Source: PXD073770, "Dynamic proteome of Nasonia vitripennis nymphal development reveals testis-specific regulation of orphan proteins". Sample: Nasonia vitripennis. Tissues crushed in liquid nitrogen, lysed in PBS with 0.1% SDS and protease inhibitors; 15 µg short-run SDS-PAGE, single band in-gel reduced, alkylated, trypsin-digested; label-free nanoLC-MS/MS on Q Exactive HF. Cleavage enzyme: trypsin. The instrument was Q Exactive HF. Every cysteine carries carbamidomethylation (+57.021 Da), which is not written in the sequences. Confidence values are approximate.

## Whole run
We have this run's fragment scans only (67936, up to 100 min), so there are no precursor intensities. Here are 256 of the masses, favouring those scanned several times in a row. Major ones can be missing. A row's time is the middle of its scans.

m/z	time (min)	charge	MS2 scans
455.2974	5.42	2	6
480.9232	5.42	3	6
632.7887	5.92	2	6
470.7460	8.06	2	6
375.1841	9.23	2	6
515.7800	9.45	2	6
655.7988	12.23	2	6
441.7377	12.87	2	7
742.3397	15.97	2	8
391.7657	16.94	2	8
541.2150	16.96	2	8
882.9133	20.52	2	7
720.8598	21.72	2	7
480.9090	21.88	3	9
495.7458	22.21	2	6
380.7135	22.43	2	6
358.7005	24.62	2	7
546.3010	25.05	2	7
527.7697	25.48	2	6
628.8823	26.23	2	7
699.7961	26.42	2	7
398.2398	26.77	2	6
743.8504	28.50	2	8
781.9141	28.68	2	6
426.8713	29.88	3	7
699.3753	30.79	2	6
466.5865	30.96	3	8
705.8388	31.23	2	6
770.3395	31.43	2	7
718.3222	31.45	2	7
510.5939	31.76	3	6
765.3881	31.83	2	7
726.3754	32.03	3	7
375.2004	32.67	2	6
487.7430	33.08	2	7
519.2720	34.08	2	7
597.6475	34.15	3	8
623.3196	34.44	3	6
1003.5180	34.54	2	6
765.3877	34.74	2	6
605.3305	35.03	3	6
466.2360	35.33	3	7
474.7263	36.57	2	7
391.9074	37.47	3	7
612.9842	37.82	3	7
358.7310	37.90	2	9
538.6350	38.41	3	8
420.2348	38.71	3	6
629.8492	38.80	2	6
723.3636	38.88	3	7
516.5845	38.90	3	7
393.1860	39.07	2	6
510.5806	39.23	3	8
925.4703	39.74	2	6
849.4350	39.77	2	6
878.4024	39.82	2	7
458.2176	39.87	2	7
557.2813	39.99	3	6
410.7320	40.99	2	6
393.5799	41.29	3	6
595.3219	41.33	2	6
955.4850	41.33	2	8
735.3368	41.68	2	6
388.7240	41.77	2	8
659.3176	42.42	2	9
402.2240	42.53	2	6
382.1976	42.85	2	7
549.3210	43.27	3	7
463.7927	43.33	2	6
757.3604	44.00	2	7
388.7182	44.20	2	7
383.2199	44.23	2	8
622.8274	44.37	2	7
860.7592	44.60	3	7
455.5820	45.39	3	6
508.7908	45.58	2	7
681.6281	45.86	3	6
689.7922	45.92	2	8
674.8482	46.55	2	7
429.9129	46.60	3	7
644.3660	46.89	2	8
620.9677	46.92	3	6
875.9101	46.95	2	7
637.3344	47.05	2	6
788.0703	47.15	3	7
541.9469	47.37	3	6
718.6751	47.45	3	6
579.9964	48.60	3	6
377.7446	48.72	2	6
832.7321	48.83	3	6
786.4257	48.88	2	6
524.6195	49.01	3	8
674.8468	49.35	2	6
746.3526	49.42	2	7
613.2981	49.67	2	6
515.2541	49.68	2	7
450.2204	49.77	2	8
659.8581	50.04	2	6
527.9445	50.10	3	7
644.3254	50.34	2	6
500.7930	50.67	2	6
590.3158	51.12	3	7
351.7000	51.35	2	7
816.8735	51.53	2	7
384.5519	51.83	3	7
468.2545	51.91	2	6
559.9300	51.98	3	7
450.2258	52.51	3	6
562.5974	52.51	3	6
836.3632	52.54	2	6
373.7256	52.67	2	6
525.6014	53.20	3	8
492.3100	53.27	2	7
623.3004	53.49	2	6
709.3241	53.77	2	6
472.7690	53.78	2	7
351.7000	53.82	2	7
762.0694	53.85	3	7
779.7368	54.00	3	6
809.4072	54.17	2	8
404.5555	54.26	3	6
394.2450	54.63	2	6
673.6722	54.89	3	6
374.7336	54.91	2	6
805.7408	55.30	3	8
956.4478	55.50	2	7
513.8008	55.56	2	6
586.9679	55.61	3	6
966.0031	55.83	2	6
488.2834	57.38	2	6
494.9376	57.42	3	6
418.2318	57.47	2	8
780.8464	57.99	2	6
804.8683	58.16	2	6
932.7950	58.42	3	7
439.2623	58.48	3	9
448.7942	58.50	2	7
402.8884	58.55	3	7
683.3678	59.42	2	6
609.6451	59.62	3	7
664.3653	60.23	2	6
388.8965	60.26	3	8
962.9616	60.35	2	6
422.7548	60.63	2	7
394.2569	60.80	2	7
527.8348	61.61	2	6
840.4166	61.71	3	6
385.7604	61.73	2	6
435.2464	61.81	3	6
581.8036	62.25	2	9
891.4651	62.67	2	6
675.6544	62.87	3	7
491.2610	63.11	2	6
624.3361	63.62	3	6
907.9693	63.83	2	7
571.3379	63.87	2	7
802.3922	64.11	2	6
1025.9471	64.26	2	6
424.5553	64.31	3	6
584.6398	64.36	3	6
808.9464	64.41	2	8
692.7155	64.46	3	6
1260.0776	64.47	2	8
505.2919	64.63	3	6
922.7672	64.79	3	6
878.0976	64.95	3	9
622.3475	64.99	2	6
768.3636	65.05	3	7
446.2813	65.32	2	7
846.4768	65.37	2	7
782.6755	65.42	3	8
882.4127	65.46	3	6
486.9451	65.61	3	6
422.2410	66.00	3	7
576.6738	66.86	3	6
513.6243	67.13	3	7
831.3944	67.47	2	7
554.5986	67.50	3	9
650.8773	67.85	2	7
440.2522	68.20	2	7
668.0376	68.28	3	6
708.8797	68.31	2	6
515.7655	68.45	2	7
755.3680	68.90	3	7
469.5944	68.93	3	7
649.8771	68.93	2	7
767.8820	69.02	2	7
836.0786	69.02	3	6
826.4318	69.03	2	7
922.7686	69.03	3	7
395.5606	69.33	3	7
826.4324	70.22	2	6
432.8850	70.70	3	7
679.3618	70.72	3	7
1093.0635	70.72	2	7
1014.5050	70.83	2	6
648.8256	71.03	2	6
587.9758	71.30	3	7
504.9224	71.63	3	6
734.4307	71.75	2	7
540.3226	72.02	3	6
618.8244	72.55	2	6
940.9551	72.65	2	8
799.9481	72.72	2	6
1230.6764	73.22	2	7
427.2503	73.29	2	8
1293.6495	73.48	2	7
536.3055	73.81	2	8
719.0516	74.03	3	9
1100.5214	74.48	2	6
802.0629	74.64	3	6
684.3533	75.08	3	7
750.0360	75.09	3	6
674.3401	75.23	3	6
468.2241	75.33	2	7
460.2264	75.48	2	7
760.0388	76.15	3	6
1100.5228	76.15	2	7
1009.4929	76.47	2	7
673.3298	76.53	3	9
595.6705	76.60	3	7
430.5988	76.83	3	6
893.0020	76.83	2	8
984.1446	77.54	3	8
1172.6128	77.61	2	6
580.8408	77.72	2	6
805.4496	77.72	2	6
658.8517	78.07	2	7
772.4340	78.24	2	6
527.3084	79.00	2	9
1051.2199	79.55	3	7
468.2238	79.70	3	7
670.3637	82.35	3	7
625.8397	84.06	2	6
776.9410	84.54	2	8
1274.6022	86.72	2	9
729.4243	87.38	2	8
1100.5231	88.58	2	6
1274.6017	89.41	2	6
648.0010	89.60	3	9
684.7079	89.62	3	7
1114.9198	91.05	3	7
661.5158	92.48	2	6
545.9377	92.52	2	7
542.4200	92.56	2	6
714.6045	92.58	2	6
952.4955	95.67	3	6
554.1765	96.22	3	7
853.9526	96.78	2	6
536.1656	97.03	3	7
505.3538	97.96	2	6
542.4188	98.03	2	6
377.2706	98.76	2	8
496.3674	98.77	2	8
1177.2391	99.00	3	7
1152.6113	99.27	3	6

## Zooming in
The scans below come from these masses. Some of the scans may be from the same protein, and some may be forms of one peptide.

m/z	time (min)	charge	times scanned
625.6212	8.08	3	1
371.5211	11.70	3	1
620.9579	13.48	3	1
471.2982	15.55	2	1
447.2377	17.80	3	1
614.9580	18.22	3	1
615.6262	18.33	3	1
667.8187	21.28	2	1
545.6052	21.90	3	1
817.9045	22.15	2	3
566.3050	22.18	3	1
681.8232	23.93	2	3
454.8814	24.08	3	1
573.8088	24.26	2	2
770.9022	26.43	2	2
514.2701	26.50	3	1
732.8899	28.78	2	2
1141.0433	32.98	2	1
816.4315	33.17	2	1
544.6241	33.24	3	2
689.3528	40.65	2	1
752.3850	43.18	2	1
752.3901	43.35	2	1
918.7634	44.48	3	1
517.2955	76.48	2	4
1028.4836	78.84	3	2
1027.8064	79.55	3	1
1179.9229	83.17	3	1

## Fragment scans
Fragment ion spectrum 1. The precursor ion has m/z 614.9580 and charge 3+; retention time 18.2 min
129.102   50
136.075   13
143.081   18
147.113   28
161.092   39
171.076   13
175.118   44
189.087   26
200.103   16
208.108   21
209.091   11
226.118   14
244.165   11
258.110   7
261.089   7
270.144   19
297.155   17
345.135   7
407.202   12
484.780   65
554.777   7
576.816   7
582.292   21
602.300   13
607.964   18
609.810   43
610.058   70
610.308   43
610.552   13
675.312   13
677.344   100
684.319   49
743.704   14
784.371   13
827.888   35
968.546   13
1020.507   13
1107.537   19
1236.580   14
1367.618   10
Suggested sequence: TSSSIMESSTTHTSMKK
Confidence: probable
From: Ig-like domain-containing protein (A0A7M7QQW0)
Fragment annotation: 129.102 = y1-H2O+ | 147.113 = y1+ | 161.092 = a2+ | 171.076 = b2-H2O+ | 189.087 = b2+ | 258.110 = b3-H2O+ | 345.135 = b4-H2O+ | 675.312 = y12-H2O++ | 684.319 = y12++ | 784.371 = y14++ | 827.888 = y15++ | 1020.507 = y9+ | 1107.537 = y10+ | 1236.580 = y11+ | 1367.618 = y12+

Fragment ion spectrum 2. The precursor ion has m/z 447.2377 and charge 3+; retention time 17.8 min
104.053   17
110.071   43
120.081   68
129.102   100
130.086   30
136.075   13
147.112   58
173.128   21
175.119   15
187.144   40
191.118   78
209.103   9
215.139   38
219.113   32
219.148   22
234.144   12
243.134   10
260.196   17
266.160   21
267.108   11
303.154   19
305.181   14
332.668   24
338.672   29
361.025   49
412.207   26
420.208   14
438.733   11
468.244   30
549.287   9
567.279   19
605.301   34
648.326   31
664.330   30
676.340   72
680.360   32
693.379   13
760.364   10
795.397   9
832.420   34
Suggested sequence: LEHKPAPFDASK
Confidence: secure
From: Ig-like domain-containing protein (A0A7M7QQW0)
Fragment annotation: 110.071 = Imm-H | 120.081 = Imm-F | 129.102 = y1-H2O+ | 130.086 = y1-NH3+ | 147.112 = y1+ | 215.139 = a2+ | 234.144 = y2+ | 243.134 = b2+ | 305.181 = y3+ | 332.668 = y6++ | 420.208 = y4+ | 549.287 = y10++ | 567.279 = y5+ | 605.301 = y11-NH3++ | 664.330 = y6+ | 832.420 = y8+

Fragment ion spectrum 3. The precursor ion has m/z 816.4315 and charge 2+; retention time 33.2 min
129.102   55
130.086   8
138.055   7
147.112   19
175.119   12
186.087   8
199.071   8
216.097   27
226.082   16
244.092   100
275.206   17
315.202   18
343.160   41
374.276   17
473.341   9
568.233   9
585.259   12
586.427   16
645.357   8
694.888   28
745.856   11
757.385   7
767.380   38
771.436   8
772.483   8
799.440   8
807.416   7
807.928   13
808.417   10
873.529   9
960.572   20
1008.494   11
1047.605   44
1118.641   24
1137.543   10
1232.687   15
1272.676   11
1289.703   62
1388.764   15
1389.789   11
Suggested sequence: NEVGNASSTADLVVKK
Confidence: secure
From: Ig-like domain-containing protein (A0A7M7QQW0)
Fragment annotation: 129.102 = y1-H2O+ | 130.086 = y1-NH3+ | 147.112 = y1+ | 186.087 = int(NA) | 216.097 = a2+ | 226.082 = b2-H2O+ | 244.092 = b2+ | 275.206 = y2+ | 343.160 = b3+ | 374.276 = y3+ | 473.341 = y4+ | 568.233 = b6-NH3+ | 585.259 = b6+ | 586.427 = y5+ | 645.357 = y13++ | 694.888 = y14++ | 772.483 = y7+ | 807.416 = parent-H2O++ | 807.928 = parent-NH3++ | 873.529 = y8+ | 960.572 = y9+ | 1047.605 = y10+ | 1118.641 = y11+ | 1232.687 = y12+ | 1272.676 = y13-NH3+ | 1289.703 = y13+ | 1388.764 = y14+

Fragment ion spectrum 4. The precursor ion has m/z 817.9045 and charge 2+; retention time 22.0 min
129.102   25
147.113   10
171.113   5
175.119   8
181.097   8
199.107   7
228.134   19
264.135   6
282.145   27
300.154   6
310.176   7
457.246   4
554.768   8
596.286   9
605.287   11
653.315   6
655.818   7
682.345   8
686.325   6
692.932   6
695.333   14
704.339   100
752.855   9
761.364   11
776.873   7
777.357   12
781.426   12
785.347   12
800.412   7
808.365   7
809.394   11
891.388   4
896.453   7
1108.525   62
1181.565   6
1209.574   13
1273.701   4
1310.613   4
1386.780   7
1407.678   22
Suggested sequence: INPTTPDDKGNYTAK
Confidence: secure
From: Ig-like domain-containing protein (A0A7M7QQW0)
Fragment annotation: 129.102 = y1-H2O+ | 147.113 = y1+ | 171.113 = int(PT-CO) | 181.097 = int(PT-H2O) | 199.107 = int(PT) | 228.134 = b2+ | 282.145 = int(PTT-H2O) | 300.154 = int(PTT) | 554.768 = y10++ | 596.286 = y11-H2O++ | 605.287 = y11++ | 653.315 = y6+ | 655.818 = y12++ | 695.333 = y13-H2O++ | 704.339 = y13++ | 752.855 = y14-NH3++ | 761.364 = y14++ | 781.426 = y7+ | 809.394 = parent-NH3++ | 896.453 = y8+ | 1108.525 = y10+ | 1209.574 = y11+ | 1310.613 = y12+ | 1407.678 = y13+

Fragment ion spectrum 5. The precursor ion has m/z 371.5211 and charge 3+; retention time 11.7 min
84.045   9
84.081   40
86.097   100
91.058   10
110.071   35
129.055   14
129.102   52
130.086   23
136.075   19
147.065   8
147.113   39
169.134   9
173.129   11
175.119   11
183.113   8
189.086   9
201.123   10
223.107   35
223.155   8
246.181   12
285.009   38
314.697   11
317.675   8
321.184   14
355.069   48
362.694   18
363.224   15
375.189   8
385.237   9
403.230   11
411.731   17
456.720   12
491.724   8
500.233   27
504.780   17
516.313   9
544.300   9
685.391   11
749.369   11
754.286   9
Suggested sequence: LSYDHNHVK
Confidence: secure
From: Ig-like domain-containing protein (A0A7M7QQW0)
Fragment annotation: 84.081 = Imm-K-NH3 | 86.097 = Imm-L/I | 110.071 = Imm-H | 129.102 = y1-H2O+ | 130.086 = y1-NH3+ | 136.075 = Imm-Y | 147.113 = y1+ | 173.129 = a2+ | 183.113 = b2-H2O+ | 201.123 = b2+ | 246.181 = y2+ | 317.675 = y5++ | 375.189 = y6++ | 456.720 = y7++ | 491.724 = y8-NH3++ | 500.233 = y8++ | 749.369 = y6+

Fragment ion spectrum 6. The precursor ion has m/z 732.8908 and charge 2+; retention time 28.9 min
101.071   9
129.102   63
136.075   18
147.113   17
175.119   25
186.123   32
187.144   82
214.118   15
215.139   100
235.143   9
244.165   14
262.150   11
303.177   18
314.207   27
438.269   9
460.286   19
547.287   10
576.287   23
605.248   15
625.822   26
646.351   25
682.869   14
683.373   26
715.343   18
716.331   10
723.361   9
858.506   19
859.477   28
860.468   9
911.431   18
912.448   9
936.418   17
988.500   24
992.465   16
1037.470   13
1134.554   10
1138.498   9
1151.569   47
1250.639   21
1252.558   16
Suggested sequence: TLVYENVADKNAK
Confidence: secure
From: Ig-like domain-containing protein (A0A7M7QQW0)
Fragment annotation: 129.102 = y1-H2O+ | 136.075 = Imm-Y | 147.113 = y1+ | 186.123 = int(NV-CO) | 187.144 = a2+ | 214.118 = int(NV) | 215.139 = b2+ | 314.207 = b3+ | 460.286 = y4+ | 576.287 = y10++ | 625.822 = y11++ | 646.351 = y6+ | 988.500 = y9+ | 1151.569 = y10+ | 1250.639 = y11+

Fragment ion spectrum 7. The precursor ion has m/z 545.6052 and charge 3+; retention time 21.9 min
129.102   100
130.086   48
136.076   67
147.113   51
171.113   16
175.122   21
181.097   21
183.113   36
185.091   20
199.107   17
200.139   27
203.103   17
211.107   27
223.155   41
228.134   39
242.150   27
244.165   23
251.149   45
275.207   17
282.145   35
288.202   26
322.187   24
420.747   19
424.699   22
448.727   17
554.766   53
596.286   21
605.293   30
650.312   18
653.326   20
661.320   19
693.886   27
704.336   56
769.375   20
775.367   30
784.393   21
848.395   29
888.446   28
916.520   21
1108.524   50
Same neutral mass as scan 4, in a different charge state and at about the same time. Recurring here: that scan's b2+, y1+, y6+, y10+, y10++, y11++ and y13++.
Suggested sequence: INPTTPDDKGNYTAK
Confidence: probable
From: Ig-like domain-containing protein (A0A7M7QQW0)
Fragment annotation: 129.102 = y1-H2O+ | 130.086 = y1-NH3+ | 136.076 = Imm-Y | 147.113 = y1+ | 171.113 = int(PT-CO) | 181.097 = int(PT-H2O) | 185.091 = int(TT-H2O) | 199.107 = int(PT) | 200.139 = a2+ | 203.103 = int(TT) | 211.107 = b2-NH3+ | 228.134 = b2+ | 448.727 = y8++ | 554.766 = y10++ | 596.286 = y11-H2O++ | 605.293 = y11++ | 653.326 = y6+ | 704.336 = y13++ | 1108.524 = y10+

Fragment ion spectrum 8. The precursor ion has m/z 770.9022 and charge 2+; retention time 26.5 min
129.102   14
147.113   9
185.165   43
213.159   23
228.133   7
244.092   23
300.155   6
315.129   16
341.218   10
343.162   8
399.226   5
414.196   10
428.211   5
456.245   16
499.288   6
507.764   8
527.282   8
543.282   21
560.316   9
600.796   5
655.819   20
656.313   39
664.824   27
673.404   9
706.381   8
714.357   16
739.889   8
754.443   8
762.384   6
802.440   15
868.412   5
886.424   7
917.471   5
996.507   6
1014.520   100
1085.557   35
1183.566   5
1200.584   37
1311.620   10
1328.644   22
Suggested sequence: IVQDAPDEIRQEK
Confidence: secure
From: Ig-like domain-containing protein (A0A7M7QQW0)
Fragment annotation: 129.102 = y1-H2O+ | 147.113 = y1+ | 185.165 = a2+ | 213.159 = b2+ | 228.133 = int(VQ) | 244.092 = int(QD) | 315.129 = int(QDA) | 341.218 = b3+ | 343.162 = int(VQD) | 414.196 = int(VQDA) | 456.245 = b4+ | 499.288 = a5+ | 507.764 = y8++ | 527.282 = b5+ | 543.282 = y9++ | 560.316 = y4+ | 600.796 = y10++ | 655.819 = y11-H2O++ | 656.313 = y11-NH3++ | 664.824 = y11++ | 673.404 = y5+ | 714.357 = y12++ | 762.384 = parent-NH3++ | 802.440 = y6+ | 868.412 = b8+ | 917.471 = y7+ | 996.507 = y8-H2O+ | 1014.520 = y8+ | 1085.557 = y9+ | 1183.566 = y10-NH3+ | 1200.584 = y10+ | 1311.620 = y11-NH3+ | 1328.644 = y11+

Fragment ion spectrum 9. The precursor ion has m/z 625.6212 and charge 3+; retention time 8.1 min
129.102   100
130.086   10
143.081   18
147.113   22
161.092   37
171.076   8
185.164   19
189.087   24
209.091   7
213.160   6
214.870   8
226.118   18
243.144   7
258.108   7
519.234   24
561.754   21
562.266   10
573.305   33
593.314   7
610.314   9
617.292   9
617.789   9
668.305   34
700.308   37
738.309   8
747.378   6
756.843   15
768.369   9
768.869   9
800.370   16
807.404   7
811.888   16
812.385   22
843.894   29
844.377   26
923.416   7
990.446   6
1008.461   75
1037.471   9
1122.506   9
Relative to scan 1, this peptide measures about 31.99 Da heavier. Recurring here: scan 1's b2+ and y1+. Shifted by that mass, divided by the ion's charge: that scan's y12++ to 700.308, y14++ to 800.370, y15++ to 843.894.
Suggested sequence: TSSSIM[Oxidation]ESSTTHTSM[Oxidation]KK
Confidence: secure
From: Ig-like domain-containing protein (A0A7M7QQW0)
Fragment annotation: 129.102 = y1-H2O+ | 130.086 = y1-NH3+ | 147.113 = y1+ | 161.092 = a2+ | 171.076 = b2-H2O+ | 189.087 = b2+ | 258.108 = b3-H2O+ | 562.266 = y10++ | 610.314 = y5+ | 617.789 = y11-H2O++ | 700.308 = y12++ | 747.378 = y6+ | 756.843 = y13++ | 768.369 = y14-CH4SO++ | 768.869 = y14-CH4SO++ M+1 | 800.370 = y14++ | 811.888 = y15-CH4SO++ | 812.385 = y15-CH4SO++ M+1 | 843.894 = y15++

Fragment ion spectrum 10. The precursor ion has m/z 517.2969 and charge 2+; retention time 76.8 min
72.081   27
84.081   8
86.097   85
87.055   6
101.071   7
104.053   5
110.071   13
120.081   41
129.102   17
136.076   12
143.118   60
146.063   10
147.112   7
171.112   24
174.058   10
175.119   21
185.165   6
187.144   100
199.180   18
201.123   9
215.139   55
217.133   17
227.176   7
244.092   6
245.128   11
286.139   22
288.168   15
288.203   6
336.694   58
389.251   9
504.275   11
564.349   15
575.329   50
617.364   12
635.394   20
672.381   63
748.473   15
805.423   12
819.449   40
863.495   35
Suggested sequence: TIFPPVFGR
Confidence: secure
From: Ig-like domain-containing protein (A0A7M7QQW0)
Fragment annotation: 72.081 = Imm-V | 86.097 = Imm-L/I | 120.081 = Imm-F | 175.119 = y1+ | 187.144 = a2+ | 215.139 = b2+ | 217.133 = int(FP-CO) | 245.128 = int(FP) | 288.168 = y5++ | 336.694 = y6++ | 575.329 = y5+ | 672.381 = y6+ | 819.449 = y7+

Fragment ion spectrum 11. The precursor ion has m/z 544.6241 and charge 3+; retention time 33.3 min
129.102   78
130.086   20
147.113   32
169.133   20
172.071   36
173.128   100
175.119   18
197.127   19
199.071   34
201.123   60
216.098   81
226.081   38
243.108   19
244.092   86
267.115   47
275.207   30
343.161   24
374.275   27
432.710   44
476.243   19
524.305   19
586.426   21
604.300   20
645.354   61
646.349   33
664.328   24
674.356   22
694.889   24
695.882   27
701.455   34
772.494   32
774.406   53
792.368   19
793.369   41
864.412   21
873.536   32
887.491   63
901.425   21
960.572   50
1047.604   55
The same neutral mass as scan 3, in a different charge state and at about the same time. Shared peaks include that scan's y3+, y5+, y7+, y8+, y9+, y10+, y13++ and y14++.
Suggested sequence: NEVGNASSTADLVVKK
Confidence: secure
From: Ig-like domain-containing protein (A0A7M7QQW0)
Fragment annotation: 129.102 = y1-H2O+ | 130.086 = y1-NH3+ | 147.113 = y1+ | 172.071 = int(GN) | 216.098 = a2+ | 226.081 = b2-H2O+ | 243.108 = int(GNA) | 244.092 = b2+ | 275.207 = y2+ | 343.161 = b3+ | 374.275 = y3+ | 524.305 = y10++ | 586.426 = y5+ | 645.354 = y13++ | 694.889 = y14++ | 701.455 = y6+ | 772.494 = y7+ | 873.536 = y8+ | 960.572 = y9+ | 1047.604 = y10+
Further peaks fit a co-eluting peptide: TVIGLQAGSNK (2+, m/z 544.31): 201.123 = b2+ | 476.243 = y5+ | 604.300 = y6+ | 774.406 = y8+ | 887.491 = y9+

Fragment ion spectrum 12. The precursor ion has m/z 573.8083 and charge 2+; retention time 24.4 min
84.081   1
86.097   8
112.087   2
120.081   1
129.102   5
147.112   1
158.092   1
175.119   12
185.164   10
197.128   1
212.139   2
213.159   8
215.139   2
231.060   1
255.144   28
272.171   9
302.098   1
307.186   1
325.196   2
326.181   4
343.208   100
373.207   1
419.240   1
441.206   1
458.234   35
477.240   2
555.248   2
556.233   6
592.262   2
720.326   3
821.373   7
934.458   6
Suggested sequence: VIITQDSGGTR
Confidence: secure
From: Ig-like domain-containing protein (A0A7M7QQW0)
Fragment annotation: 86.097 = Imm-L/I | 112.087 = Imm-R-NH3 | 158.092 = y1-NH3+ | 175.119 = y1+ | 185.164 = a2+ | 213.159 = b2+ | 477.240 = y5+ | 592.262 = y6+ | 720.326 = y7+ | 821.373 = y8+ | 934.458 = y9+

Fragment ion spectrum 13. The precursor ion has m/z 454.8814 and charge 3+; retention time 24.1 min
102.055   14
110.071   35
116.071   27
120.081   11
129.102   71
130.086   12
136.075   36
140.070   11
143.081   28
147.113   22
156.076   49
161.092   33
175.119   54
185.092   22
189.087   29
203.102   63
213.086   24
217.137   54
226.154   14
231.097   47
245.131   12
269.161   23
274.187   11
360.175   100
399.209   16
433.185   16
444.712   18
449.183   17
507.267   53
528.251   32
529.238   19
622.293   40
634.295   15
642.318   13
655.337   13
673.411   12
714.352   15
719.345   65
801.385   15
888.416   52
Suggested sequence: TEMISSSVESHR
Confidence: secure
From: Ig-like domain-containing protein (A0A7M7QQW0)
Fragment annotation: 102.055 = Imm-E | 110.071 = Imm-H | 175.119 = y1+ | 203.102 = a2+ | 213.086 = b2-H2O+ | 231.097 = b2+ | 399.209 = y3+ | 444.712 = y8++ | 528.251 = y4+ | 622.293 = y11-H2O++ | 714.352 = y6+ | 801.385 = y7+ | 888.416 = y8+

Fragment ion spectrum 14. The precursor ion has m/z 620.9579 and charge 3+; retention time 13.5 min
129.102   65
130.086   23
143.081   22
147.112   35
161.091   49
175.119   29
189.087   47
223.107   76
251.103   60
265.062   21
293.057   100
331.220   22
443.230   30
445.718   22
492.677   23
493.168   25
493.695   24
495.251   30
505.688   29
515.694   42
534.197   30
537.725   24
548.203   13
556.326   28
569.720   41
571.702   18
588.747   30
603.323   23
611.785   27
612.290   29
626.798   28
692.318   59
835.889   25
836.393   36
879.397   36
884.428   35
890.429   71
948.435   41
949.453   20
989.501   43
Suggested sequence: TSSSIMESSTTHTSM[Oxidation]KK isolated at M+2
Confidence: uncertain
Could also be: TSSSIM[Oxidation]ESSTTHTSMKK isolated at M+2 [outside chance]
From: Ig-like domain-containing protein (A0A7M7QQW0)
Fragment annotation under the best match: 129.102 = y1-H2O+ | 130.086 = y1-NH3+ | 147.112 = y1+ | 161.091 = a2+ | 189.087 = b2+ | 626.798 = y11++ | 692.318 = y12++ | 835.889 = y15++ | 836.393 = y15++ M+1 | 879.397 = y16++

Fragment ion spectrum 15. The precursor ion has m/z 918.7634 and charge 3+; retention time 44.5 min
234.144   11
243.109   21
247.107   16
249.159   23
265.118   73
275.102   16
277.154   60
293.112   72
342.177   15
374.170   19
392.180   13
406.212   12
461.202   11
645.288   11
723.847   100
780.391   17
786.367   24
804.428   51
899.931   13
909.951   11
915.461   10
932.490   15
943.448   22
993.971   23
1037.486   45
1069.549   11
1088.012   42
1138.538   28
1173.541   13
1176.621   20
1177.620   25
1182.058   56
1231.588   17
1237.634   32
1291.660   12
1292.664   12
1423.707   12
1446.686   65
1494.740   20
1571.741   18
Suggested sequence: EYVSTTSTSNLSSCPAHQPTSLCVK
Confidence: secure
From: Ig-like domain-containing protein (A0A7M7QQW0)
Fragment annotation: 265.118 = a2+ | 275.102 = b2-H2O+ | 293.112 = b2+ | 374.170 = b3-H2O+ | 392.180 = b3+ | 406.212 = y3+ | 461.202 = b4-H2O+ | 786.367 = y14++ | 804.428 = y7+ | 899.931 = y16++ | 915.461 = y8-NH3+ | 932.490 = y8+ | 943.448 = y17++ | 993.971 = y18++ | 1037.486 = y19++ | 1069.549 = y9+ | 1088.012 = y20++ | 1138.538 = y21++ | 1173.541 = y22-NH3++ | 1182.058 = y22++ | 1231.588 = y23++ | 1237.634 = y11+ | 1571.741 = y14+

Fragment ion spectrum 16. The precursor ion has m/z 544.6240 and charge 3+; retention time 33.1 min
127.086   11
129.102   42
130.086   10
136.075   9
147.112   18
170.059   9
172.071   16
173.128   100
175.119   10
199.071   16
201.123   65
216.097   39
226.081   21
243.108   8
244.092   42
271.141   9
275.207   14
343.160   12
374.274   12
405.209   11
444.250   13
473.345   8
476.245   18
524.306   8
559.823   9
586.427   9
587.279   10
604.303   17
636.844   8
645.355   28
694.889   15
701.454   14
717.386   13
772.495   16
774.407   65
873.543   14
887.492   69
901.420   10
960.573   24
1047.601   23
Same precursor as scan 11 and at about the same time. The peaks in common include scan 11's y6+, y7+, y8+, y9+, y10+, y10++, y13++ and y14++.
Suggested sequence: NEVGNASSTADLVVKK
Confidence: secure
From: Ig-like domain-containing protein (A0A7M7QQW0)
Fragment annotation: 129.102 = y1-H2O+ | 130.086 = y1-NH3+ | 147.112 = y1+ | 216.097 = a2+ | 226.081 = b2-H2O+ | 243.108 = int(GNA) | 244.092 = b2+ | 271.141 = int(VGN) | 275.207 = y2+ | 343.160 = b3+ | 374.274 = y3+ | 473.345 = y4+ | 524.306 = y10++ | 559.823 = y11++ | 586.427 = y5+ | 636.844 = y13-NH3++ | 645.355 = y13++ | 694.889 = y14++ | 701.454 = y6+ | 772.495 = y7+ | 873.543 = y8+ | 960.573 = y9+ | 1047.601 = y10+
Further peaks fit a co-eluting peptide: TVIGLQAGSNK (2+, m/z 544.31): 201.123 = b2+ | 405.209 = y4+ | 476.245 = y5+ | 604.303 = y6+ | 717.386 = y7+ | 774.407 = y8+ | 887.492 = y9+

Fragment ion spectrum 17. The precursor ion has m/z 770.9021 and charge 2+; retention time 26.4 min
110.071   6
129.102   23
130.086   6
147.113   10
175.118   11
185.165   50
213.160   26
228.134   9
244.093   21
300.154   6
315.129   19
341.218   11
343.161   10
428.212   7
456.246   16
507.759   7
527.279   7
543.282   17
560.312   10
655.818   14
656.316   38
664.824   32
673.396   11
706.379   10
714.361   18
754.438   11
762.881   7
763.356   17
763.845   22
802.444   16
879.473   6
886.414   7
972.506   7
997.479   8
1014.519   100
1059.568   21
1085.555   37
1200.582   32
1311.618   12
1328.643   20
The same precursor as scan 8 and at about the same time. Recurring here: that scan's y8+, y8++, y9+, y9++, y10+, y11+, y11++ and y12++.
Suggested sequence: IVQDAPDEIRQEK
Confidence: secure
From: Ig-like domain-containing protein (A0A7M7QQW0)
Fragment annotation: 129.102 = y1-H2O+ | 130.086 = y1-NH3+ | 147.113 = y1+ | 185.165 = a2+ | 213.160 = b2+ | 228.134 = int(VQ) | 244.093 = int(QD) | 315.129 = int(QDA) | 341.218 = b3+ | 343.161 = int(VQD) | 456.246 = b4+ | 507.759 = y8++ | 527.279 = b5+ | 543.282 = y9++ | 560.312 = y4+ | 655.818 = y11-H2O++ | 656.316 = y11-NH3++ | 664.824 = y11++ | 673.396 = y5+ | 714.361 = y12++ | 802.444 = y6+ | 1014.519 = y8+ | 1085.555 = y9+ | 1200.582 = y10+ | 1311.618 = y11-NH3+ | 1328.643 = y11+

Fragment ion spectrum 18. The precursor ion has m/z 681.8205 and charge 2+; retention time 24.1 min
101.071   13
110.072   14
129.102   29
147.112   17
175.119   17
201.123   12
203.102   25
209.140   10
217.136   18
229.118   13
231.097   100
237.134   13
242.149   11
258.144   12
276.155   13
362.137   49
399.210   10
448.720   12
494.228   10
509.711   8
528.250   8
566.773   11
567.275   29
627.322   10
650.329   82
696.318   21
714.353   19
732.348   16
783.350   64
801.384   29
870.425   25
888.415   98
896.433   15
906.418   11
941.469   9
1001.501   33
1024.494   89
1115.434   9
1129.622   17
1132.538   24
Same neutral mass as scan 13, in a different charge state and at about the same time. Recurring here: that scan's b2+, y1+, y3+, y4+, y6+, y7+ and y8+.
Suggested sequence: TEMISSSVESHR
Confidence: secure
From: Ig-like domain-containing protein (A0A7M7QQW0)
Fragment annotation: 110.072 = Imm-H | 175.119 = y1+ | 201.123 = int(IS) | 203.102 = a2+ | 229.118 = int(VE) | 231.097 = b2+ | 362.137 = b3+ | 399.210 = y3+ | 528.250 = y4+ | 566.773 = y10++ | 627.322 = y5+ | 714.353 = y6+ | 801.384 = y7+ | 888.415 = y8+ | 1001.501 = y9+ | 1132.538 = y10+

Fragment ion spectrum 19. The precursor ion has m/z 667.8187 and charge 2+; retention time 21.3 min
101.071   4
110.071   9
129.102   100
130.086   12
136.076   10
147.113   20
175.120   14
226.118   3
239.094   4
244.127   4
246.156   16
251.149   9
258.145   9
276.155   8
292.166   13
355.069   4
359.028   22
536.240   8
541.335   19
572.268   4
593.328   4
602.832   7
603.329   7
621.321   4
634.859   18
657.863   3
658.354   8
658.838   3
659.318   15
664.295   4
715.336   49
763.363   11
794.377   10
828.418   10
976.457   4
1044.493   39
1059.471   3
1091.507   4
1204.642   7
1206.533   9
Suggested sequence: KDDNVVQMEEK
Confidence: secure
From: Ig-like domain-containing protein (A0A7M7QQW0)
Fragment annotation: 101.071 = Imm-Q | 129.102 = y1-H2O+ | 130.086 = y1-NH3+ | 147.113 = y1+ | 226.118 = b2-H2O+ | 244.127 = b2+ | 258.145 = y2-H2O+ | 276.155 = y2+ | 536.240 = y4+ | 572.268 = b5+ | 664.295 = y5+ | 763.363 = y6+ | 1059.471 = b9+ | 1091.507 = y9+ | 1206.533 = y10+
Further peaks fit a co-eluting peptide: YKSEIPQEDAR (2+, m/z 668.33): 175.120 = y1+ | 246.156 = y2+ | 292.166 = b2+ | 621.321 = b5+ | 715.336 = y6+ | 828.418 = y7+ | 1044.493 = y9+

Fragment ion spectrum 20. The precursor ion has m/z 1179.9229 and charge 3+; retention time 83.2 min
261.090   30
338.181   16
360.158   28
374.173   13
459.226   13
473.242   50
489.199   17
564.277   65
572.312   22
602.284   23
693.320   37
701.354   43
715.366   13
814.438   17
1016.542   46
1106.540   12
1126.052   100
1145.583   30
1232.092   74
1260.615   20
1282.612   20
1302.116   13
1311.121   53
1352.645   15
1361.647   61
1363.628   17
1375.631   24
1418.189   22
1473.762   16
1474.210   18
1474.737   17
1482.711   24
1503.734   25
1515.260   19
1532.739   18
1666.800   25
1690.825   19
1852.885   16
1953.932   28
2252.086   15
Suggested sequence: VIMEVEITGTPDPTVTWYKDDEPLIEPEYR isolated at M+2
Confidence: secure
From: Ig-like domain-containing protein (A0A7M7QQW0)
Fragment annotation: 261.090 = int(ME) | 338.181 = y2+ | 360.158 = int(MEV) | 374.173 = int(IME) | 473.242 = b4+ | 489.199 = int(MEVE) | 564.277 = y4+ | 572.312 = b5+ | 693.320 = y5+ | 701.354 = b6+ | 814.438 = b7+ | 1016.542 = y8+ | 1126.052 = y18++ | 1145.583 = y9+ | 1232.092 = y20++ | 1260.615 = y10+ | 1282.612 = y21++ | 1302.116 = y22-H2O++ | 1311.121 = y22++ | 1352.645 = y23-H2O++ | 1361.647 = y23++ | 1375.631 = y11+ | 1418.189 = y24++ | 1474.210 = y25-NH3++ | 1482.711 = y25++ | 1503.734 = y12+ | 1666.800 = y13+ | 1852.885 = y14+ | 1953.932 = y15+

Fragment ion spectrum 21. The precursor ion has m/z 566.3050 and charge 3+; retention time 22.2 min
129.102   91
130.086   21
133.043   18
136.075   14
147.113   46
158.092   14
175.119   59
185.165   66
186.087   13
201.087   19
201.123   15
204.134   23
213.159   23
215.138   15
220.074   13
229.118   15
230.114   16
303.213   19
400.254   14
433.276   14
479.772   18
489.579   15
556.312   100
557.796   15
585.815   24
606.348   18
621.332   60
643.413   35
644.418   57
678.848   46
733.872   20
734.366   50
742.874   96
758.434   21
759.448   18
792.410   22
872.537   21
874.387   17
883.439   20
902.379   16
Relative to scan 8, the neutral mass is about 156.10 Da heavier. Recurring here: that scan's b2+. Shifted by that mass, divided by the ion's charge: that scan's y1+ to 303.213 (y2+ here), y8++ to 585.815 (y9++ here), y9++ to 621.332 (y10++ here), y10++ to 678.848 (y11++ here), y11++ to 742.874 (y12++ here).
Suggested sequence: IVQDAPDEIRQEKR
Confidence: secure
From: Ig-like domain-containing protein (A0A7M7QQW0)
Fragment annotation: 158.092 = y1-NH3+ | 175.119 = y1+ | 185.165 = a2+ | 213.159 = b2+ | 303.213 = y2+ | 479.772 = y7++ | 585.815 = y9++ | 621.332 = y10++ | 678.848 = y11++ | 733.872 = y12-H2O++ | 734.366 = y12-NH3++ | 742.874 = y12++ | 792.410 = y13++

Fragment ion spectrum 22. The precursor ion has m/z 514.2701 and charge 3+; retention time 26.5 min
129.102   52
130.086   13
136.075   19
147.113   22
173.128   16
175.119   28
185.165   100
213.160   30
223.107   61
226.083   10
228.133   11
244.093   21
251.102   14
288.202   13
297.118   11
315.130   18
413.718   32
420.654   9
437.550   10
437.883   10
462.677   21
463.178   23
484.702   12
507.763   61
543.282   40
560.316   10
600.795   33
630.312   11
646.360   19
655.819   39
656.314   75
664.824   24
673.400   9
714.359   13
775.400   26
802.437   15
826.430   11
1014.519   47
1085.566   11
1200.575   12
Same neutral mass as scan 17, in a different charge state and at about the same time. Shared peaks include scan 17's y6+, y8+, y8++, y9+, y9++, y10+, y11++ and y12++.
Suggested sequence: IVQDAPDEIRQEK
Confidence: secure
From: Ig-like domain-containing protein (A0A7M7QQW0)
Fragment annotation: 129.102 = y1-H2O+ | 130.086 = y1-NH3+ | 147.113 = y1+ | 185.165 = a2+ | 213.160 = b2+ | 228.133 = int(VQ) | 244.093 = int(QD) | 315.130 = int(QDA) | 507.763 = y8++ | 543.282 = y9++ | 560.316 = y4+ | 600.795 = y10++ | 655.819 = y11-H2O++ | 656.314 = y11-NH3++ | 664.824 = y11++ | 673.400 = y5+ | 714.359 = y12++ | 802.437 = y6+ | 1014.519 = y8+ | 1085.566 = y9+ | 1200.575 = y10+

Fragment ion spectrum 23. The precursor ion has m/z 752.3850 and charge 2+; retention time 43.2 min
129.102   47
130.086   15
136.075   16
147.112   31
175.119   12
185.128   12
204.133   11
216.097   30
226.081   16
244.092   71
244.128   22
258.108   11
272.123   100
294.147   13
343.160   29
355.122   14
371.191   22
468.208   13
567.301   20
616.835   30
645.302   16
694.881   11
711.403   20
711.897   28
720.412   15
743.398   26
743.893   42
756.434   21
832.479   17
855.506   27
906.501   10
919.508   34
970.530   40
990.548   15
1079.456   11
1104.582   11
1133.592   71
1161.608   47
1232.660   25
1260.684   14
Against scan 3, this peptide measures about 128.09 Da lighter. The peaks in common include that scan's b2+, b3+ and y1+. Moved by the same mass: that scan's y9+ to 832.479 (y8+ here), y10+ to 919.508 (y9+ here), y11+ to 990.548 (y10+ here), y12+ to 1104.582 (y11+ here), y13+ to 1161.608 (y12+ here).
Suggested sequence: NEVGNASSTADLVVK
Confidence: secure
From: Ig-like domain-containing protein (A0A7M7QQW0)
Fragment annotation: 129.102 = y1-H2O+ | 130.086 = y1-NH3+ | 147.112 = y1+ | 216.097 = a2+ | 226.081 = b2-H2O+ | 244.092 = b2+ | 343.160 = b3+ | 832.479 = y8+ | 919.508 = y9+ | 990.548 = y10+ | 1104.582 = y11+ | 1161.608 = y12+ | 1260.684 = y13+

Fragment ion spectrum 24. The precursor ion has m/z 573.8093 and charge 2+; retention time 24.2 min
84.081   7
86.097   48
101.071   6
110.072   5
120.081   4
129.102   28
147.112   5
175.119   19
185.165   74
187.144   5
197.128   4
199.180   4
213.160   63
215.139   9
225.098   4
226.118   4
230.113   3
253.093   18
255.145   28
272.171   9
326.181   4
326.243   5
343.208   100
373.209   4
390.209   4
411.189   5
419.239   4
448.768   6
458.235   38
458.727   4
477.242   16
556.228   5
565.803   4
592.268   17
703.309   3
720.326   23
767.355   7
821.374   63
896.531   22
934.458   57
Same precursor as scan 12 and at about the same time. Shared peaks include scan 12's b2+, y1+, y5+, y6+, y7+, y8+ and y9+.
Suggested sequence: VIITQDSGGTR
Confidence: secure
From: Ig-like domain-containing protein (A0A7M7QQW0)
Fragment annotation: 86.097 = Imm-L/I | 101.071 = Imm-Q | 175.119 = y1+ | 185.165 = a2+ | 187.144 = int(IT-CO) | 197.128 = int(IT-H2O) | 213.160 = b2+ | 215.139 = int(IT) | 230.113 = int(TQ) | 326.243 = b3+ | 390.209 = y4+ | 411.189 = y8++ | 458.727 = y9-H2O++ | 477.242 = y5+ | 592.268 = y6+ | 720.326 = y7+ | 821.374 = y8+ | 934.458 = y9+

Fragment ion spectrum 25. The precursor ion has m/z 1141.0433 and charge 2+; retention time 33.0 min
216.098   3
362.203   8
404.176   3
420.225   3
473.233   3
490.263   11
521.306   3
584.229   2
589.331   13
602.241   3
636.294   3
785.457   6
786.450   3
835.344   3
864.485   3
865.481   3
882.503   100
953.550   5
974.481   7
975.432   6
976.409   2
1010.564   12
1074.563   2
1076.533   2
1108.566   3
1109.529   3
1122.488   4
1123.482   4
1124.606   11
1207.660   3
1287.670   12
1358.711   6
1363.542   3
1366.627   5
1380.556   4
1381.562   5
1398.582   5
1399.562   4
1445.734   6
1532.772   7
Suggested sequence: TSQSSEQSSAYNGAPPVVQSQK isolated at M+1
Confidence: secure
From: Ig-like domain-containing protein (A0A7M7QQW0)
Fragment annotation: 216.098 = int(SQ) | 362.203 = y3+ | 404.176 = b4+ | 473.233 = y4-NH3+ | 490.263 = y4+ | 521.306 = int(PPVVQ) | 589.331 = y5+ | 602.241 = b6-H2O+ | 785.457 = y7+ | 835.344 = b8+ | 864.485 = y8-H2O+ | 865.481 = y8-NH3+ | 882.503 = y8+ | 953.550 = y9+ | 1010.564 = y10+ | 1124.606 = y11+ | 1287.670 = y12+ | 1358.711 = y13+ | 1380.556 = b14-H2O+ | 1381.562 = b14-NH3+ | 1398.582 = b14+ | 1445.734 = y14+ | 1532.772 = y15+

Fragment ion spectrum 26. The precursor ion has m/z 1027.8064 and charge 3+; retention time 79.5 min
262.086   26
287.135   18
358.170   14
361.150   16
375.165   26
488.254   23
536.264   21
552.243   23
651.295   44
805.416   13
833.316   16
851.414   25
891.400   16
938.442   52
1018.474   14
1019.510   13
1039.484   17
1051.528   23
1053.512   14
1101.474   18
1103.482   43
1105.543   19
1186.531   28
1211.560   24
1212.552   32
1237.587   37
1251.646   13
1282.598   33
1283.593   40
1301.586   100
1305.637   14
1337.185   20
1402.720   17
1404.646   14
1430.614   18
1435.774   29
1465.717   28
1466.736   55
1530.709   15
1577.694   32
Suggested sequence: ATNAGGEAQSIADFAVFEPTPDTMVEM[Oxidation]HK isolated at M+1
Confidence: uncertain
Could also be: ATNAGGEAQSIADFAVFEPTPDTM[Oxidation]VEMHK isolated at M+1 [outside chance]
From: Ig-like domain-containing protein (A0A7M7QQW0)
Fragment annotation under the best match: 287.135 = b3+ | 358.170 = b4+ | 552.243 = y9++ | 651.295 = y11++ | 891.400 = y7+ | 1039.484 = y9-CH4SO+ | 1103.482 = y9+ | 1186.531 = b13+ | 1237.587 = y11-CH4SO+ | 1301.586 = y11+ | 1404.646 = b15+ | 1430.614 = y12+ | 1577.694 = y13+

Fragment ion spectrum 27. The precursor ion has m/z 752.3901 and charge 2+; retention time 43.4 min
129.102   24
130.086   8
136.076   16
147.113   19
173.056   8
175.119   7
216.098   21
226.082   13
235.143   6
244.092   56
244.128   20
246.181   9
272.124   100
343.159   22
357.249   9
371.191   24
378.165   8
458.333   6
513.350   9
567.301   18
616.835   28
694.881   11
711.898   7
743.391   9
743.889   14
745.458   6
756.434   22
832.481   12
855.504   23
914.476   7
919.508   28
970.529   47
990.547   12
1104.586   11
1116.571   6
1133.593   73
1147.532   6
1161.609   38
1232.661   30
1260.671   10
Same precursor as scan 23 and at about the same time. Recurring here: scan 23's b3+, y1+, y8+, y9+, y10+, y11+, y12+ and y13+.
Suggested sequence: NEVGNASSTADLVVK
Confidence: probable
From: Ig-like domain-containing protein (A0A7M7QQW0)
Fragment annotation: 129.102 = y1-H2O+ | 130.086 = y1-NH3+ | 147.113 = y1+ | 216.098 = a2+ | 226.082 = b2-H2O+ | 244.092 = b2+ | 246.181 = y2+ | 343.159 = b3+ | 458.333 = y4+ | 832.481 = y8+ | 919.508 = y9+ | 990.547 = y10+ | 1104.586 = y11+ | 1161.609 = y12+ | 1260.671 = y13+
Further peaks fit a co-eluting peptide: DGVVYDVNERPLK (2+, m/z 752.39): 173.056 = b2+ | 272.124 = b3+ | 357.249 = y3+ | 371.191 = b4+ | 513.350 = y4+ | 756.434 = y6+ | 855.504 = y7+ | 970.529 = y8+ | 1133.593 = y9+ | 1147.532 = b10+ | 1232.661 = y10+

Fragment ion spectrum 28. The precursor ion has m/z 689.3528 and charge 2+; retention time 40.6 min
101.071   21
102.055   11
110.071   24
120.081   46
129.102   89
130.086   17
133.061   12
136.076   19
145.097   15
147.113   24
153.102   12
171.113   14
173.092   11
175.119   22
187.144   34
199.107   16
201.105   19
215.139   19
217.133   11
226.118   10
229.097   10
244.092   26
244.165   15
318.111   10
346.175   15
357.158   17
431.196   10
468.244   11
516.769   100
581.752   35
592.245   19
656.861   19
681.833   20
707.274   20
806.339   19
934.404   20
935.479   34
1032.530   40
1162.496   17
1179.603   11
Suggested sequence: TPFPPTSSSSTIR
Confidence: probable
From: Ig-like domain-containing protein (A0A7M7QQW0)
Fragment annotation: 120.081 = Imm-F | 171.113 = a2+ | 175.119 = y1+ | 199.107 = b2+ | 346.175 = b3+ | 468.244 = y9++ | 516.769 = y10++ | 935.479 = y9+ | 1032.530 = y10+ | 1179.603 = y11+

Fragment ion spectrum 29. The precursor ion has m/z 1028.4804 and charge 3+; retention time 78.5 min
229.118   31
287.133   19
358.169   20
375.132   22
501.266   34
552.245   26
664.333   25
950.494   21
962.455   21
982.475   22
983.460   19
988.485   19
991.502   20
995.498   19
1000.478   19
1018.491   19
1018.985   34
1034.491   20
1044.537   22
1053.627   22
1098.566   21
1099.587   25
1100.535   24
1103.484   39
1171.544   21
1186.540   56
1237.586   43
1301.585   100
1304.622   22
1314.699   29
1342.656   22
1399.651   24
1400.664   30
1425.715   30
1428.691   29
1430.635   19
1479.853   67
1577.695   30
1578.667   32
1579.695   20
Suggested sequence: ATNAGGEAQSIADFAVFEPTPDTMVEM[Oxidation]HK isolated at M+3
Confidence: uncertain
Could also be: ATNAGGEAQSIADFAVFEPTPDTM[Oxidation]VEMHK isolated at M+3 [outside chance]
From: Ig-like domain-containing protein (A0A7M7QQW0)
Fragment annotation under the best match: 287.133 = b3+ | 358.169 = b4+ | 552.245 = y9++ | 982.475 = b11-H2O+ | 983.460 = b11-NH3+ | 1000.478 = b11+ | 1103.484 = y9+ | 1186.540 = b13+ | 1237.586 = y11-CH4SO+ | 1301.585 = y11+ | 1430.635 = y12+ | 1577.695 = y13+

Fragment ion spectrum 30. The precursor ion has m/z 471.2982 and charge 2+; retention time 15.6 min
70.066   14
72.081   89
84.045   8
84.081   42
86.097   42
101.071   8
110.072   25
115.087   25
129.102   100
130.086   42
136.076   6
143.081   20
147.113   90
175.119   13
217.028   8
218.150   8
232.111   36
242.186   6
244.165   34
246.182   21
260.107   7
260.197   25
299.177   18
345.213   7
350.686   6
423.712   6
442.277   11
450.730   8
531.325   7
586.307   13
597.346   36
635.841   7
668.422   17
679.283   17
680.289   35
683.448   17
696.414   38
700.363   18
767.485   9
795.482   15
Suggested sequence: RLQAQVVK
Confidence: probable
From: Ig-like domain-containing protein (A0A7M7QQW0)
Fragment annotation: 72.081 = Imm-V | 84.045 = Imm-Q-NH3 | 84.081 = Imm-K-NH3 | 86.097 = Imm-L/I | 101.071 = Imm-Q | 129.102 = y1-H2O+ | 130.086 = y1-NH3+ | 147.113 = y1+ | 246.182 = y2+ | 299.177 = b5++ | 597.346 = b5+ | 668.422 = a6+ | 696.414 = b6+ | 767.485 = a7+ | 795.482 = b7+

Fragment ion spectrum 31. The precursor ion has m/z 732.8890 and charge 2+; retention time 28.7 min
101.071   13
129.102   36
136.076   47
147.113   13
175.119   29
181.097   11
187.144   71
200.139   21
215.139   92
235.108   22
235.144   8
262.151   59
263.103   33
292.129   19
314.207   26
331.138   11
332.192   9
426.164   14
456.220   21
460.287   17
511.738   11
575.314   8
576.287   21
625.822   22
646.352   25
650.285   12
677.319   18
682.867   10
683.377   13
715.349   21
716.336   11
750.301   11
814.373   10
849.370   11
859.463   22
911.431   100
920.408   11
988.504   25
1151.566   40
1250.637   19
The same precursor as scan 6 and at about the same time. The peaks in common include that scan's y1+, y4+, y6+, y9+, y10+, y10++, y11+ and y11++.
Suggested sequence: TLVYENVADKNAK
Confidence: secure
From: Ig-like domain-containing protein (A0A7M7QQW0)
Fragment annotation: 129.102 = y1-H2O+ | 136.076 = Imm-Y | 147.113 = y1+ | 187.144 = a2+ | 200.139 = y2-H2O+ | 215.139 = b2+ | 314.207 = b3+ | 332.192 = y3+ | 460.287 = y4+ | 575.314 = y5+ | 576.287 = y10++ | 625.822 = y11++ | 646.352 = y6+ | 859.463 = y8+ | 988.504 = y9+ | 1151.566 = y10+ | 1250.637 = y11+

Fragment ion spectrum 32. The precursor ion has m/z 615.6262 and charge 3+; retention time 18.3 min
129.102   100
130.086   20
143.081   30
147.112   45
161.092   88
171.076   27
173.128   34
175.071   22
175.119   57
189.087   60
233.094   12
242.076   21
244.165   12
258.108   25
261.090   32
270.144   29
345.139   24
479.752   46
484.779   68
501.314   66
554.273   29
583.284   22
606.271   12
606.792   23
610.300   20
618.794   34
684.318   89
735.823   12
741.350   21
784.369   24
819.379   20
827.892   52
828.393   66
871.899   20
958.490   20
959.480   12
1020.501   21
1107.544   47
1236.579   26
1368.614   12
Suggested sequence: TSSSIMESSTTHTSMKK isolated at M+2
Confidence: probable
From: Ig-like domain-containing protein (A0A7M7QQW0)
Fragment annotation: 129.102 = y1-H2O+ | 130.086 = y1-NH3+ | 147.112 = y1+ | 161.092 = a2+ | 171.076 = b2-H2O+ | 175.071 = int(SS) | 189.087 = b2+ | 233.094 = int(ME-CO) | 258.108 = b3-H2O+ | 261.090 = int(ME) | 345.139 = b4-H2O+ | 554.273 = y10++ | 618.794 = y11++ | 684.318 = y12++ | 784.369 = y14++ | 819.379 = y15-NH3++ | 827.892 = y15++ | 828.393 = y15++ M+1 | 1020.501 = y9+ | 1107.544 = y10+ | 1236.579 = y11+

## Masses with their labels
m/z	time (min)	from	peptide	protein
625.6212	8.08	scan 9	TSSSIM[Oxidation]ESSTTHTSM[Oxidation]KK	Ig-like domain-containing protein (A0A7M7QQW0)
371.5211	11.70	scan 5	LSYDHNHVK	Ig-like domain-containing protein (A0A7M7QQW0)
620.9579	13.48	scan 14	TSSSIMESSTTHTSM[Oxidation]KK isolated at M+2 (site uncertain)	Ig-like domain-containing protein (A0A7M7QQW0)
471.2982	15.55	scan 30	RLQAQVVK	Ig-like domain-containing protein (A0A7M7QQW0)
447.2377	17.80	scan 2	LEHKPAPFDASK	Ig-like domain-containing protein (A0A7M7QQW0)
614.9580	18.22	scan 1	TSSSIMESSTTHTSMKK	Ig-like domain-containing protein (A0A7M7QQW0)
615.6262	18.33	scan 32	TSSSIMESSTTHTSMKK isolated at M+2	Ig-like domain-containing protein (A0A7M7QQW0)
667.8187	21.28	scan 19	KDDNVVQMEEK	Ig-like domain-containing protein (A0A7M7QQW0)
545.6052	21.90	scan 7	INPTTPDDKGNYTAK	Ig-like domain-containing protein (A0A7M7QQW0)
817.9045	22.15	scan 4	INPTTPDDKGNYTAK	Ig-like domain-containing protein (A0A7M7QQW0)
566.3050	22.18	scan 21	IVQDAPDEIRQEKR	Ig-like domain-containing protein (A0A7M7QQW0)
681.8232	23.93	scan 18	TEMISSSVESHR	Ig-like domain-containing protein (A0A7M7QQW0)
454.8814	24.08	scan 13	TEMISSSVESHR	Ig-like domain-containing protein (A0A7M7QQW0)
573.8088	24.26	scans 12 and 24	VIITQDSGGTR	Ig-like domain-containing protein (A0A7M7QQW0)
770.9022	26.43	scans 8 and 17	IVQDAPDEIRQEK	Ig-like domain-containing protein (A0A7M7QQW0)
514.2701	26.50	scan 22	IVQDAPDEIRQEK	Ig-like domain-containing protein (A0A7M7QQW0)
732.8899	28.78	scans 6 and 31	TLVYENVADKNAK	Ig-like domain-containing protein (A0A7M7QQW0)
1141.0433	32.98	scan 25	TSQSSEQSSAYNGAPPVVQSQK isolated at M+1	Ig-like domain-containing protein (A0A7M7QQW0)
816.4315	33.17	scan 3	NEVGNASSTADLVVKK	Ig-like domain-containing protein (A0A7M7QQW0)
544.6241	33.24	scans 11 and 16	NEVGNASSTADLVVKK	Ig-like domain-containing protein (A0A7M7QQW0)
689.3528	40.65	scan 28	TPFPPTSSSSTIR	Ig-like domain-containing protein (A0A7M7QQW0)
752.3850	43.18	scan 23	NEVGNASSTADLVVK	Ig-like domain-containing protein (A0A7M7QQW0)
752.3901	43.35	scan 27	NEVGNASSTADLVVK	Ig-like domain-containing protein (A0A7M7QQW0)
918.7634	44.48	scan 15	EYVSTTSTSNLSSCPAHQPTSLCVK	Ig-like domain-containing protein (A0A7M7QQW0)
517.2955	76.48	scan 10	TIFPPVFGR	Ig-like domain-containing protein (A0A7M7QQW0)
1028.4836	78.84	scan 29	ATNAGGEAQSIADFAVFEPTPDTMVEM[Oxidation]HK isolated at M+3 (site uncertain)	Ig-like domain-containing protein (A0A7M7QQW0)
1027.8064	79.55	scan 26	ATNAGGEAQSIADFAVFEPTPDTMVEM[Oxidation]HK isolated at M+1 (site uncertain)	Ig-like domain-containing protein (A0A7M7QQW0)
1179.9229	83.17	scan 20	VIMEVEITGTPDPTVTWYKDDEPLIEPEYR isolated at M+2	Ig-like domain-containing protein (A0A7M7QQW0)

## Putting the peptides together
- Scans 1, 2, 3, 4, 5, 6, 7, 8, 9, 10, 11, 12, 13, 14, 15, 16, 17, 18, 19, 20, 21, 22, 23, 24, 25, 26, 27, 28, 29, 30, 31 and 32: 19 peptides of Ig-like domain-containing protein (A0A7M7QQW0). These scans cover residues 2849-2863, 2888-2898, 3044-3085, 3087-3108, 3115-3139, 3207-3215, 3235-3267, 3272-3301, 3328-3369, 3402-3414, 3430-3441 and 3454-3465 of its 4914 residues.